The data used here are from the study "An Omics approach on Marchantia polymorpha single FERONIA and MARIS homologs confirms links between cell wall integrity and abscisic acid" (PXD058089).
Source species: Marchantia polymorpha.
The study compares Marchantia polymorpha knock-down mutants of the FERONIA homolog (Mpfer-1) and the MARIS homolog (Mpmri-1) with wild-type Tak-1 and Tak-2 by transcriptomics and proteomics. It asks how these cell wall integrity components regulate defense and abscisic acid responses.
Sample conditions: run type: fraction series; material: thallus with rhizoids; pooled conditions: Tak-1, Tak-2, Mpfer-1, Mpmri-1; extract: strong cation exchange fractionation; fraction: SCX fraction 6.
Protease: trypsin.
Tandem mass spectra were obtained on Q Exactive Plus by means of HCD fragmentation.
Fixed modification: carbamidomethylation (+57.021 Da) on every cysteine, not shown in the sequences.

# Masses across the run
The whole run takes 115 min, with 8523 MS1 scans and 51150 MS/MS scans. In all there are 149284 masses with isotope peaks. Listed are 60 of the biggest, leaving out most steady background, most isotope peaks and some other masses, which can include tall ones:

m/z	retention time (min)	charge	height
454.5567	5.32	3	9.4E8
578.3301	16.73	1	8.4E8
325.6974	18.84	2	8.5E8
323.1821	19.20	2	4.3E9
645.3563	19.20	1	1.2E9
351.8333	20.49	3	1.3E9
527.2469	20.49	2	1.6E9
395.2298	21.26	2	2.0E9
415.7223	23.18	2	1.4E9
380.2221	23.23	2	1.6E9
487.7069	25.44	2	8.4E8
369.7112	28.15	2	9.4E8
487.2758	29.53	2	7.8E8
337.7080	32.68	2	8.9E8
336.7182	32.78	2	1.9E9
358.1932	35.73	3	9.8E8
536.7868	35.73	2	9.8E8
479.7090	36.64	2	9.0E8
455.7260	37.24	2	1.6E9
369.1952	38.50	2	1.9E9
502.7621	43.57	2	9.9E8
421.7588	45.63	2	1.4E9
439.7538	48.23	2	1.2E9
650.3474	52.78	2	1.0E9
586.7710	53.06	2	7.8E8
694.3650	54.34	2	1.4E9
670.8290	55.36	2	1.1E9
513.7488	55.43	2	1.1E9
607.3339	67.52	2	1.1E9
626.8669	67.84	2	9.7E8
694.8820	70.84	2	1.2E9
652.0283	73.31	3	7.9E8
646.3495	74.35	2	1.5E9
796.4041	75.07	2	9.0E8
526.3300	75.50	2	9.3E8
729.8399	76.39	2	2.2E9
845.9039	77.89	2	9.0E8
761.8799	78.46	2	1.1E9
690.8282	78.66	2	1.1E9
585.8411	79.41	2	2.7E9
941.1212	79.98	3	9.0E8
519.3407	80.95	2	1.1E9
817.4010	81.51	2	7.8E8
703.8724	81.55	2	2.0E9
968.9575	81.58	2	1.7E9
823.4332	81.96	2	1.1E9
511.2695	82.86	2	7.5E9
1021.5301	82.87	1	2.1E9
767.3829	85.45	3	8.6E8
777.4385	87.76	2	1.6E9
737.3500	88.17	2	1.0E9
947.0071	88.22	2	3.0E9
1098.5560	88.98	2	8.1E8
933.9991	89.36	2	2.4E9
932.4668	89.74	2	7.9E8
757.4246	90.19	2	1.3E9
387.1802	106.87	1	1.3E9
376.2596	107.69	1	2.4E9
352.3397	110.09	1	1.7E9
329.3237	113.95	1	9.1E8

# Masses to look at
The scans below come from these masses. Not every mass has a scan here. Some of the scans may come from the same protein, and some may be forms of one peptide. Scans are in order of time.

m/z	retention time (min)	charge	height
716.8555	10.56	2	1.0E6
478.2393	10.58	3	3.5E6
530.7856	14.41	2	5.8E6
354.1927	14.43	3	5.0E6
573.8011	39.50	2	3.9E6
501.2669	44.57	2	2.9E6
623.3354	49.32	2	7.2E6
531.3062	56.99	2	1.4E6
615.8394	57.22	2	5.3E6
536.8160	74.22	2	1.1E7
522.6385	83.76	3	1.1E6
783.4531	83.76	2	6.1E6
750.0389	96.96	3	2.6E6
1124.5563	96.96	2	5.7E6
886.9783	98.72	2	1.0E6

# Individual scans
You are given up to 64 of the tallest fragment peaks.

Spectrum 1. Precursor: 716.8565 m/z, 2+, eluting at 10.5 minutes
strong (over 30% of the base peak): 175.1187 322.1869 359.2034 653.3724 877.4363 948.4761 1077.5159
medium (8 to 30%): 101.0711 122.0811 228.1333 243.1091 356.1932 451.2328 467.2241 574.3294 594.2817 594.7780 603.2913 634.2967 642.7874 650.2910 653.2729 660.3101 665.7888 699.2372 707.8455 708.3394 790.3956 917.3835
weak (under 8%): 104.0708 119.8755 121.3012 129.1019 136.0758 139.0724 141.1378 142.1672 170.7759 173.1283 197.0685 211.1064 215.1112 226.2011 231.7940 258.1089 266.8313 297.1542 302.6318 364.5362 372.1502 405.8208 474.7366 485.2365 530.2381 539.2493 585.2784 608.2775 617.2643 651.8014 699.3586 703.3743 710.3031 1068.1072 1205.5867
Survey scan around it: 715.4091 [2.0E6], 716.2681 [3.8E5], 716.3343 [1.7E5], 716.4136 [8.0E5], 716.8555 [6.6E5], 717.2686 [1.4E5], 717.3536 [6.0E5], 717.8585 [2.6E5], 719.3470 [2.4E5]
Peak labels: 175.1187 y1, 359.2034 y3, 574.3294 y5, 703.3743 y6, 790.3956 y7, 877.4363 y8, 948.4761 y9, 474.7366 y9++, 1077.5159 y10, 1205.5867 y11, 603.2913 y11++, 660.3101 y12++, 228.1333 b2, 356.1932 b3, 485.2365 b4, 594.2817 y11-H2O++, 594.7780 y11-NH3++, 651.8014 y12-NH3++, 211.1064 b2-NH3, 467.2241 b4-H2O, 539.2493 b5-NH3, 707.8455 precursor-H2O++, 708.3394 precursor-NH3++, 243.1091 NQ internal, 258.1089 QE internal, 372.1502 NQE internal, 101.0711 immonium Q
Candidate: LNQEASSESKPSR (99%)

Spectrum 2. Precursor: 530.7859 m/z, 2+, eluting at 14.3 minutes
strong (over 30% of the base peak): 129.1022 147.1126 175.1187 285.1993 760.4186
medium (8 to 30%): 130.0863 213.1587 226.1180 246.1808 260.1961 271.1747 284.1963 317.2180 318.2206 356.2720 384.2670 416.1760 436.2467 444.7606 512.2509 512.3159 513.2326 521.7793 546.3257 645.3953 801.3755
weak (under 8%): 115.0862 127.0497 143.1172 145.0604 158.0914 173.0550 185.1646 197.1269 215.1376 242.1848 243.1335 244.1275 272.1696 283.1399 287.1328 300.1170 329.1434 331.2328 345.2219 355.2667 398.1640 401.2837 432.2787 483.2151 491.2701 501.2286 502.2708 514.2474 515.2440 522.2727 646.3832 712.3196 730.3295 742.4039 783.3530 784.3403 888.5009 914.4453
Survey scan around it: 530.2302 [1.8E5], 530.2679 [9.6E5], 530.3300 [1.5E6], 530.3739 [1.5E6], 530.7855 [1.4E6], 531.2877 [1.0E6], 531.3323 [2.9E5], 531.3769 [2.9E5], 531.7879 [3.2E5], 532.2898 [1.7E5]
Peak labels: 147.1126 y1, 260.1961 y2, 331.2328 y3, 432.2787 y4, 546.3257 y5, 645.3953 y6, 760.4186 y7, 888.5009 y8, 444.7606 y8++, 502.2708 y9++, 173.0550 b2, 416.1760 b4, 515.2440 b5, 730.3295 b7, 801.3755 b8, 914.4453 b9, 129.1022 y1-H2O, 130.0863 y1-NH3, 242.1848 y2-H2O, 742.4039 y7-H2O, 436.2467 y8-NH3++, 283.1399 b3-H2O, 398.1640 b4-H2O, 712.3196 b7-H2O, 783.3530 b8-H2O, 784.3403 b8-NH3, 145.0604 a2, 521.7793 precursor-H2O++, 522.2727 precursor-NH3++, 244.1275 DK internal, 287.1328 NTA internal, 329.1434 DVN internal
Candidate: GDKDVNTAIK (99%)

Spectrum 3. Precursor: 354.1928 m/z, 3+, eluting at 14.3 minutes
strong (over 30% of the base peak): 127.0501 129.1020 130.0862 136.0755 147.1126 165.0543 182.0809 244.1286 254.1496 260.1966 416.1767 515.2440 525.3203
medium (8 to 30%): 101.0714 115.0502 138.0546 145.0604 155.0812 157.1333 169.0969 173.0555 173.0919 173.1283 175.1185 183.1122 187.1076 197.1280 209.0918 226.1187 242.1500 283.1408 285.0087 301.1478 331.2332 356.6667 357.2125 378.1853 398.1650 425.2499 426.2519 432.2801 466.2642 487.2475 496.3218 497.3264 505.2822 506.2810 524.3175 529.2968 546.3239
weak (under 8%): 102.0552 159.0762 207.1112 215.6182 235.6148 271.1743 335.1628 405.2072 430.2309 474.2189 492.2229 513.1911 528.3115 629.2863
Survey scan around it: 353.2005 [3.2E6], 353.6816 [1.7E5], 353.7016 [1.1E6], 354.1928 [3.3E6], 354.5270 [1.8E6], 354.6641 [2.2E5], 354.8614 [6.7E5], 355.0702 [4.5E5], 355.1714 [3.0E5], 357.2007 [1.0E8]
The same neutral mass as scan 2, in a different charge state and at about the same time. The peaks in common include scan 2's b2, b4, b5, y1, y2, y3, y4 and y5.
Peak labels: 147.1126 y1, 260.1966 y2, 331.2332 y3, 432.2801 y4, 546.3239 y5, 173.0555 b2, 301.1478 b3, 416.1767 b4, 515.2440 b5, 629.2863 b6, 129.1020 y1-H2O, 130.0862 y1-NH3, 528.3115 y5-H2O, 529.2968 y5-NH3, 283.1408 b3-H2O, 398.1650 b4-H2O, 356.6667 b7-H2O++, 145.0604 a2, 487.2475 a5
Candidate: GDKDVNTAIK (99%)

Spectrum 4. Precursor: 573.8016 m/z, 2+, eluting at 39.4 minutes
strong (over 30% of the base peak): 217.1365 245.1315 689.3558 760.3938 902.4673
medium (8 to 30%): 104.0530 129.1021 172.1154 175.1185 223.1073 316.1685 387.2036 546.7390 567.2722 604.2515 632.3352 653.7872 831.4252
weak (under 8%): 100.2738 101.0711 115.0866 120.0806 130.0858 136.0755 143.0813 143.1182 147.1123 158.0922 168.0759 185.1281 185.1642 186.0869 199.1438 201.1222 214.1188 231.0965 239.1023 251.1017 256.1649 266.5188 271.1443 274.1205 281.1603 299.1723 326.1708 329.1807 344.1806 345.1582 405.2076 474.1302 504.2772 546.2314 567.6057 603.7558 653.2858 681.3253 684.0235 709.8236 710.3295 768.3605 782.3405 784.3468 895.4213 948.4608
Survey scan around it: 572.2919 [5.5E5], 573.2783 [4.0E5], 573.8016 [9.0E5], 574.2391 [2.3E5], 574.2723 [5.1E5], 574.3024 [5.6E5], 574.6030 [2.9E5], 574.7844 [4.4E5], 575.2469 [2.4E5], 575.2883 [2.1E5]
Peak labels: 175.1185 y1, 405.2076 y3, 504.2772 y4, 632.3352 y6, 689.3558 y7, 760.3938 y8, 831.4252 y9, 902.4673 y10, 245.1315 b2, 316.1685 b3, 387.2036 b4, 158.0922 y1-NH3, 217.1365 a2, 115.0866 AA-CO internal, 143.0813 AA internal, 185.1281 IA internal, 186.0869 AGG internal, 201.1222 VT internal, 214.1188 AAA internal, 231.0965 TE internal, 256.1649 IAA internal, 329.1807 GAVT internal, 104.0530 immonium M
Candidate: MIAAAGGAVTER (99%)

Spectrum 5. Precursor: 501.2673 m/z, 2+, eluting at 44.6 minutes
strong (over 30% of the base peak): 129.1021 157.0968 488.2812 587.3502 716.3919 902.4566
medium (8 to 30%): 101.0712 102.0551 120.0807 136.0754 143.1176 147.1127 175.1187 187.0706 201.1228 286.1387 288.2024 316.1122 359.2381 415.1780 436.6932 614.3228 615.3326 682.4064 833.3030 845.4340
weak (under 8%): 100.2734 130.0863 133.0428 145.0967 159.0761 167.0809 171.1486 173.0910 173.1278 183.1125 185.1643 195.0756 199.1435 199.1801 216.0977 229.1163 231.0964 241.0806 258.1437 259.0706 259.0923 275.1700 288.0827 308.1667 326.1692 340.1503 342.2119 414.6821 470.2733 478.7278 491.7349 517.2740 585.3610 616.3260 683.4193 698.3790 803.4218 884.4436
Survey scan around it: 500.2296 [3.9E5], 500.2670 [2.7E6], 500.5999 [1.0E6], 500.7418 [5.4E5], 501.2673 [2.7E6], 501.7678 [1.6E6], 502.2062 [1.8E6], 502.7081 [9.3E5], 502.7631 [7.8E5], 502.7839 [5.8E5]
Peak labels: 175.1187 y1, 288.2024 y2, 359.2381 y3, 488.2812 y4, 587.3502 y5, 716.3919 y6, 845.4340 y7, 902.4566 y8, 157.0968 b2, 286.1387 b3, 415.1780 b4, 342.2119 y3-NH3, 470.2733 y4-H2O, 698.3790 y6-H2O, 884.4436 y8-H2O, 129.1021 a2, 258.1437 a3, 159.0761 GE-CO internal, 187.0706 GE internal, 201.1228 EV-CO internal, 229.1163 EV internal, 231.0964 EE-CO internal, 241.0806 EE-H2O internal, 259.0923 EE internal, 316.1122 GEE internal, 102.0551 immonium E
Candidate: VGEEVEALR (99%)

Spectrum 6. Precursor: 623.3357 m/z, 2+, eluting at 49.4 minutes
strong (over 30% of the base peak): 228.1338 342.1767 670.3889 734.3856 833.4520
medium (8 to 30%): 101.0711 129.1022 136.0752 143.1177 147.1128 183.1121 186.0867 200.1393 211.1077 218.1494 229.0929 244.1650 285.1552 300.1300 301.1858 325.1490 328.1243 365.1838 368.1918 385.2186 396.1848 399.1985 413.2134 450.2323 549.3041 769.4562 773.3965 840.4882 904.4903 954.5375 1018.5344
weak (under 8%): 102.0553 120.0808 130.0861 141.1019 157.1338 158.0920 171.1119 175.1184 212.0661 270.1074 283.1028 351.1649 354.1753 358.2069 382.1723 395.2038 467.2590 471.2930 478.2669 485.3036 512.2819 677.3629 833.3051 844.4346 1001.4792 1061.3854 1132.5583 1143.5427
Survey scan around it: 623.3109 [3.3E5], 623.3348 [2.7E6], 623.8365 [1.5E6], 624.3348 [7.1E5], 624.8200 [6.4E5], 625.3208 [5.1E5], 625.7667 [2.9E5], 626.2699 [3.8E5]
Peak labels: 147.1128 y1, 218.1494 y2, 365.1838 y3, 478.2669 y4, 549.3041 y5, 677.3629 y6, 734.3856 y7, 833.4520 y8, 904.4903 y9, 1018.5344 y10, 228.1338 b2, 342.1767 b3, 413.2134 b4, 512.2819 b5, 129.1022 y1-H2O, 130.0861 y1-NH3, 301.1858 y3-CH4SO, 485.3036 y5-CH4SO, 670.3889 y7-CH4SO, 769.4562 y8-CH4SO, 840.4882 y9-CH4SO, 954.5375 y10-CH4SO, 211.1077 b2-NH3, 325.1490 b3-NH3, 395.2038 b4-H2O, 396.1848 b4-NH3, 200.1393 a2, 385.2186 a4, 143.1177 AV-CO internal, 158.0920 NA-CO internal, 171.1119 AV internal, 186.0867 NA internal, 229.0929 NN internal, 285.1552 NAV internal, 300.1300 NNA internal, 399.1985 NNAV internal, 101.0711 immonium Q
Candidate: INNAVGQALM[+15.9949]AK (99%)

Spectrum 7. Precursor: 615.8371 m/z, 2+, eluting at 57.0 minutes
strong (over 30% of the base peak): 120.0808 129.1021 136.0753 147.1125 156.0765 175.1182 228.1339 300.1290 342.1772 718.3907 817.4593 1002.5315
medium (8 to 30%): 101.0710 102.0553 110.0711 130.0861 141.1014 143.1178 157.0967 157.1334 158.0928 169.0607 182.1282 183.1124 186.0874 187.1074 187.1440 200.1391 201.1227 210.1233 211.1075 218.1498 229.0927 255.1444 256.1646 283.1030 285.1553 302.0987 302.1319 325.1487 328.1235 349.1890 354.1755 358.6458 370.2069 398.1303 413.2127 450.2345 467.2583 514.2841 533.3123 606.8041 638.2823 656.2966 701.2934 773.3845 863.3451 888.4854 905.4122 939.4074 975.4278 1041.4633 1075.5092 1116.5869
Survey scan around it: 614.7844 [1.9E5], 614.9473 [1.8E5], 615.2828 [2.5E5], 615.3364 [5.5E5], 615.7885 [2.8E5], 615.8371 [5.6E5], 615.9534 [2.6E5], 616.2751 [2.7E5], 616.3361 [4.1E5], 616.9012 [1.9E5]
Peak labels: 147.1125 y1, 218.1498 y2, 349.1890 y3, 533.3123 y5, 718.3907 y7, 817.4593 y8, 888.4854 y9, 1002.5315 y10, 1116.5869 y11, 228.1339 b2, 342.1772 b3, 413.2127 b4, 129.1021 y1-H2O, 130.0861 y1-NH3, 201.1227 y2-NH3, 210.1233 b2-H2O, 211.1075 b2-NH3, 325.1487 b3-NH3, 200.1391 a2, 285.1553 NAV internal, 300.1290 NNA internal, 370.2069 GQAL internal, 101.0710 immonium Q
Candidate: INNAVGQALMAK picked at isotope +1 (99%)

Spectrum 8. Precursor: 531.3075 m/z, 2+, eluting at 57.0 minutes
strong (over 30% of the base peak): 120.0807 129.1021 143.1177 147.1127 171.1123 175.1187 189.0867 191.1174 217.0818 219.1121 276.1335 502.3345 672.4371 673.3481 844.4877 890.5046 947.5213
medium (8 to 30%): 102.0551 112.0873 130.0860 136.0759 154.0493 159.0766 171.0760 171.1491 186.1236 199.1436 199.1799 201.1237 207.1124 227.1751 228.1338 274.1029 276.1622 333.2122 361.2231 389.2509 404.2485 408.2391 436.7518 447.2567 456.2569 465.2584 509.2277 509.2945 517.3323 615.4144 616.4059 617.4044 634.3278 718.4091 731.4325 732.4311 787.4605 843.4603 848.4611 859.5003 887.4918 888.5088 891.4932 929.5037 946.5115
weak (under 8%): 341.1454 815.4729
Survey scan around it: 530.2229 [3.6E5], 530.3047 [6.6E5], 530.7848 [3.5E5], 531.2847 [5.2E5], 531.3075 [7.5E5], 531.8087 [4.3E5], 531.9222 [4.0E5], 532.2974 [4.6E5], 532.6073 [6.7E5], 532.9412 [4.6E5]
Peak labels: 147.1127 y1, 333.2122 y3, 404.2485 y4, 517.3323 y5, 616.4059 y6, 731.4325 y7, 946.5115 y10, 171.1123 b2, 228.1338 b3, 129.1021 y1-H2O, 130.0860 y1-NH3, 143.1177 a2, 617.4044 y6 isotope, 732.4311 y7 isotope, 947.5213 y10 isotope
Candidate: LGGTDVIASVK picked at isotope +2 (99%)

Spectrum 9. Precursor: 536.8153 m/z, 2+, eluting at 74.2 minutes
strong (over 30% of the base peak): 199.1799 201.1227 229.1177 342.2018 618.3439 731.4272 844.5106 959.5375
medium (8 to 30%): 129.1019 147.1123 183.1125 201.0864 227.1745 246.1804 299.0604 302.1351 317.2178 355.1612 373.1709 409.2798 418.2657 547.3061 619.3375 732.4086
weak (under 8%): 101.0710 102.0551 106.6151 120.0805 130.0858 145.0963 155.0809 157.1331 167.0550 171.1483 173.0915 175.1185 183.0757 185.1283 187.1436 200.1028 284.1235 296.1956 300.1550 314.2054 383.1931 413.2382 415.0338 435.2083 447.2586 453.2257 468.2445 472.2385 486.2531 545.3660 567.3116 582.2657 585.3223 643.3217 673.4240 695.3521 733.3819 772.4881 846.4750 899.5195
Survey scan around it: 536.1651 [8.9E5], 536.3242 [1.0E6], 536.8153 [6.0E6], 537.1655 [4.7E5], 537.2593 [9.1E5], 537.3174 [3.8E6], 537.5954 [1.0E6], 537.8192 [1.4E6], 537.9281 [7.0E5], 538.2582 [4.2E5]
Peak labels: 147.1123 y1, 246.1804 y2, 317.2178 y3, 418.2657 y4, 547.3061 y5, 618.3439 y6, 731.4272 y7, 844.5106 y8, 959.5375 y9, 229.1177 b2, 342.2018 b3, 129.1019 y1-H2O, 130.0858 y1-NH3, 201.1227 a2, 314.2054 a3, 145.0963 TA-CO internal, 155.0809 TA-H2O internal, 157.1331 LA-CO internal, 173.0915 TA internal, 183.0757 AE-H2O internal, 185.1283 LA internal, 199.1799 LL-CO internal, 201.0864 AE internal, 227.1745 LL internal, 284.1235 AET-H2O internal, 302.1351 AET internal, 373.1709 AETA internal, 413.2382 DLLA internal, 102.0551 immonium E
Candidate: IDLLAETAVK (99%)

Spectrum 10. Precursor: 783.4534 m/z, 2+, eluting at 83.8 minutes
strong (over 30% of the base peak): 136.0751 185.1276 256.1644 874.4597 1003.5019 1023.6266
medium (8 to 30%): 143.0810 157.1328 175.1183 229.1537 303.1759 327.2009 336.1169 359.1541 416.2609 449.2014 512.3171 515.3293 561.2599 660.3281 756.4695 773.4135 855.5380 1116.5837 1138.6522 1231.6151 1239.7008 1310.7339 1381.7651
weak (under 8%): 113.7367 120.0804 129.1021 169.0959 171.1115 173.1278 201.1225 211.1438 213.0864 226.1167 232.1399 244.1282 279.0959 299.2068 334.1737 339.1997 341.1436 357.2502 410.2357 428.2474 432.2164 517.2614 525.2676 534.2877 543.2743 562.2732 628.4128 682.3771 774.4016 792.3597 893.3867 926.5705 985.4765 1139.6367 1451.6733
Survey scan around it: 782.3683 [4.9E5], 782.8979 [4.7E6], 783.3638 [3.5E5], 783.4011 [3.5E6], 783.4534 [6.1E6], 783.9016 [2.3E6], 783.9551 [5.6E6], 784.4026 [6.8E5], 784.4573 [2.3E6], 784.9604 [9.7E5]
Peak labels: 175.1183 y1, 232.1399 y2, 303.1759 y3, 416.2609 y4, 515.3293 y5, 628.4128 y6, 756.4695 y7, 855.5380 y8, 926.5705 y9, 1023.6266 y10, 512.3171 y10++, 1138.6522 y11, 1239.7008 y12, 1310.7339 y13, 1381.7651 y14, 185.1276 b2, 256.1644 b3, 327.2009 b4, 428.2474 b5, 543.2743 b6, 410.2357 b5-H2O, 525.2676 b6-H2O, 157.1328 a2, 299.2068 a4, 143.0810 AA internal, 169.0959 PA internal, 213.0864 DP internal, 226.1167 AAT-H2O internal, 244.1282 AAT internal, 359.1541 AATD internal
Candidate: ALAATDPAVQIVLAGR (99%)
Probably co-isolated: LGYDLETIVEQER (2+), giving 171.1115 b2, 334.1737 b3, 432.2164 y3, 449.2014 b4, 561.2599 y4, 660.3281 y5, 773.4135 y6, 874.4597 y7, 1003.5019 y8, 1116.5837 y9, 1231.6151 y10

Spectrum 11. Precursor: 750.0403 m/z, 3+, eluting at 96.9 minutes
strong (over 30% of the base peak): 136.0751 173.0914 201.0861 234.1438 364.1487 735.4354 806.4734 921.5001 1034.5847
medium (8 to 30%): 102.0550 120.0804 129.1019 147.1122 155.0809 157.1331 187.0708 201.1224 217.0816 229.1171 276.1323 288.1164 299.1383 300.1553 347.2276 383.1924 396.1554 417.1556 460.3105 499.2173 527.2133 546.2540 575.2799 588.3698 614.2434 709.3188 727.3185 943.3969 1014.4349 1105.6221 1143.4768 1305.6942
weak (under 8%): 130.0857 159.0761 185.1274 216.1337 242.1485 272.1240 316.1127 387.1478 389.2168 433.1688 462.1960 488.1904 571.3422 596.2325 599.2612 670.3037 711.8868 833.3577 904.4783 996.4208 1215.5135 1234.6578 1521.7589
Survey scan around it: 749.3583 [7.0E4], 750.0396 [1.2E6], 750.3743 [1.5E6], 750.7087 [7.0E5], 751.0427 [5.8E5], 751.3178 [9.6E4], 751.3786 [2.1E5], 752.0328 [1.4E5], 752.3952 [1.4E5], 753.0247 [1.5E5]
Peak labels: 147.1122 y1, 234.1438 y2, 347.2276 y3, 460.3105 y4, 588.3698 y5, 735.4354 y6, 806.4734 y7, 921.5001 y8, 1034.5847 y9, 1105.6221 y10, 1234.6578 y11, 1305.6942 y12, 1521.7589 y14, 201.0861 b2, 364.1487 b3, 527.2133 b4, 614.2434 b5, 727.3185 b6, 943.3969 b8, 1014.4349 b9, 1143.4768 b10, 129.1019 y1-H2O, 130.0857 y1-NH3, 216.1337 y2-H2O, 571.3422 y5-NH3, 904.4783 y8-NH3, 596.2325 b5-H2O, 709.3188 b6-H2O, 996.4208 b9-H2O, 173.0914 a2, 499.2173 a4, 157.1331 AL-CO internal, 159.0761 DA-CO internal, 185.1274 AL internal, 187.0708 DA internal, 201.1224 SI internal, 217.0816 TD internal, 229.1171 LD internal, 242.1485 QL internal, 272.1240 AEA internal, 276.1323 FQ internal, 288.1164 TDA internal, 300.1553 ALD internal, 316.1127 DAE internal, 387.1478 DAEA internal, 389.2168 FQL internal, 462.1960 DAFQ internal, 102.0550 immonium E, 120.0804 immonium F, 136.0751 immonium Y
Candidate: AEYYSITDAEALDAFQLLSK (99%)

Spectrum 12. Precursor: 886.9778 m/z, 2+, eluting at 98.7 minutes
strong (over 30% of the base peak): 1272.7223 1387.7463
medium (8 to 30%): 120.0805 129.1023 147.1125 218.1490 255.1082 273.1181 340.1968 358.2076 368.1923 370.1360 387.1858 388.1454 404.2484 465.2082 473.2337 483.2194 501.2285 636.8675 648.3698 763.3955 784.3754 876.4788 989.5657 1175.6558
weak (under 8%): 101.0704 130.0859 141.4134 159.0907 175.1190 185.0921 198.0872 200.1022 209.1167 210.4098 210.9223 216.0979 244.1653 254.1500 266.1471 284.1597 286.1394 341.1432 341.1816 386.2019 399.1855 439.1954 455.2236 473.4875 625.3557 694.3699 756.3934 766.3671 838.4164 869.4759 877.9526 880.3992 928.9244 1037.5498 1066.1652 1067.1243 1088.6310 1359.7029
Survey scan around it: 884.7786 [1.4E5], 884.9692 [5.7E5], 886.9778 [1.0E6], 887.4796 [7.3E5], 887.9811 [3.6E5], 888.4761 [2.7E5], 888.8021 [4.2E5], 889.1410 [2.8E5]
Peak labels: 147.1125 y1, 218.1490 y2, 404.2484 y4, 648.3698 y6, 763.3955 y7, 876.4788 y8, 989.5657 y9, 1088.6310 y10, 1175.6558 y11, 1272.7223 y12, 636.8675 y12++, 1387.7463 y13, 694.3699 y13++, 216.0979 b3, 273.1181 b4, 386.2019 b5, 501.2285 b6, 784.3754 b9, 129.1023 y1-H2O, 130.0859 y1-NH3, 198.0872 b3-H2O, 255.1082 b4-H2O, 368.1923 b5-H2O, 483.2194 b6-H2O, 766.3671 b9-H2O, 358.2076 a5, 473.2337 a6, 185.0921 PS internal, 266.1471 PSV-H2O internal, 284.1597 PSV internal, 286.1394 GLD internal, 387.1858 TGLD internal, 399.1855 DPSV internal, 625.3557 PSVLLD internal
Candidate: GGTGLDPSVLLDMISVAK (99%)

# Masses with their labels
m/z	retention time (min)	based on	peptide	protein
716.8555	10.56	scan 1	LNQEASSESKPSR	Saccharopine dehydrogenase NADP binding domain-containing protein (A0A176VQW4)
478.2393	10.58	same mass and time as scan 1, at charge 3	LNQEASSESKPSR	Saccharopine dehydrogenase NADP binding domain-containing protein (A0A176VQW4)
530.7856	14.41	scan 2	GDKDVNTAIK	Tryptophan synthase (A0A176W176)
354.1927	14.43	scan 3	GDKDVNTAIK	Tryptophan synthase (A0A176W176)
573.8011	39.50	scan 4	MIAAAGGAVTER	Ribosomal RNA-processing protein 42 (A0A176VSV4)
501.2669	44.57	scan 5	VGEEVEALR	Ribosomal RNA-processing protein 42 (A0A176VSV4)
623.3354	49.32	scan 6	INNAVGQALM[+15.9949]AK	Tryptophan synthase (A0A176W176)
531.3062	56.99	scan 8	LGGTDVIASVK picked at isotope +2	Ribosomal RNA-processing protein 42 (A0A176VSV4)
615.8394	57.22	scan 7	INNAVGQALMAK picked at isotope +1	Tryptophan synthase (A0A176W176)
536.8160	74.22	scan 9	IDLLAETAVK	Tryptophan synthase (A0A176W176)
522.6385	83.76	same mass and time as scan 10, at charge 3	ALAATDPAVQIVLAGR	Saccharopine dehydrogenase NADP binding domain-containing protein (A0A176VQW4)
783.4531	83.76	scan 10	ALAATDPAVQIVLAGR	Saccharopine dehydrogenase NADP binding domain-containing protein (A0A176VQW4)
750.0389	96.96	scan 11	AEYYSITDAEALDAFQLLSK	Tryptophan synthase (A0A176W176)
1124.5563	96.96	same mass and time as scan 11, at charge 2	AEYYSITDAEALDAFQLLSK	Tryptophan synthase (A0A176W176)
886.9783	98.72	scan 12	GGTGLDPSVLLDMISVAK	Ribosomal RNA-processing protein 42 (A0A176VSV4)

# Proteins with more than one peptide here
- Scans 1 and 10: 2 peptides of Saccharopine dehydrogenase NADP binding domain-containing protein (AXG93_745s1010, A0A176VQW4). These scans cover residues 77-92 and 205-217 of its 459 residues.
- Scans 2, 3, 6, 7, 9 and 11: 4 peptides of Tryptophan synthase (AXG93_1712s1250, A0A176W176). These scans cover residues 68-77, 176-187, 418-437 and 475-484 of its 488 residues.
- Scans 4, 5, 8 and 12: 4 peptides of Ribosomal RNA-processing protein 42 (AXG93_961s1290, A0A176VSV4). These scans cover residues 54-64, 249-266 and 482-502 of its 559 residues.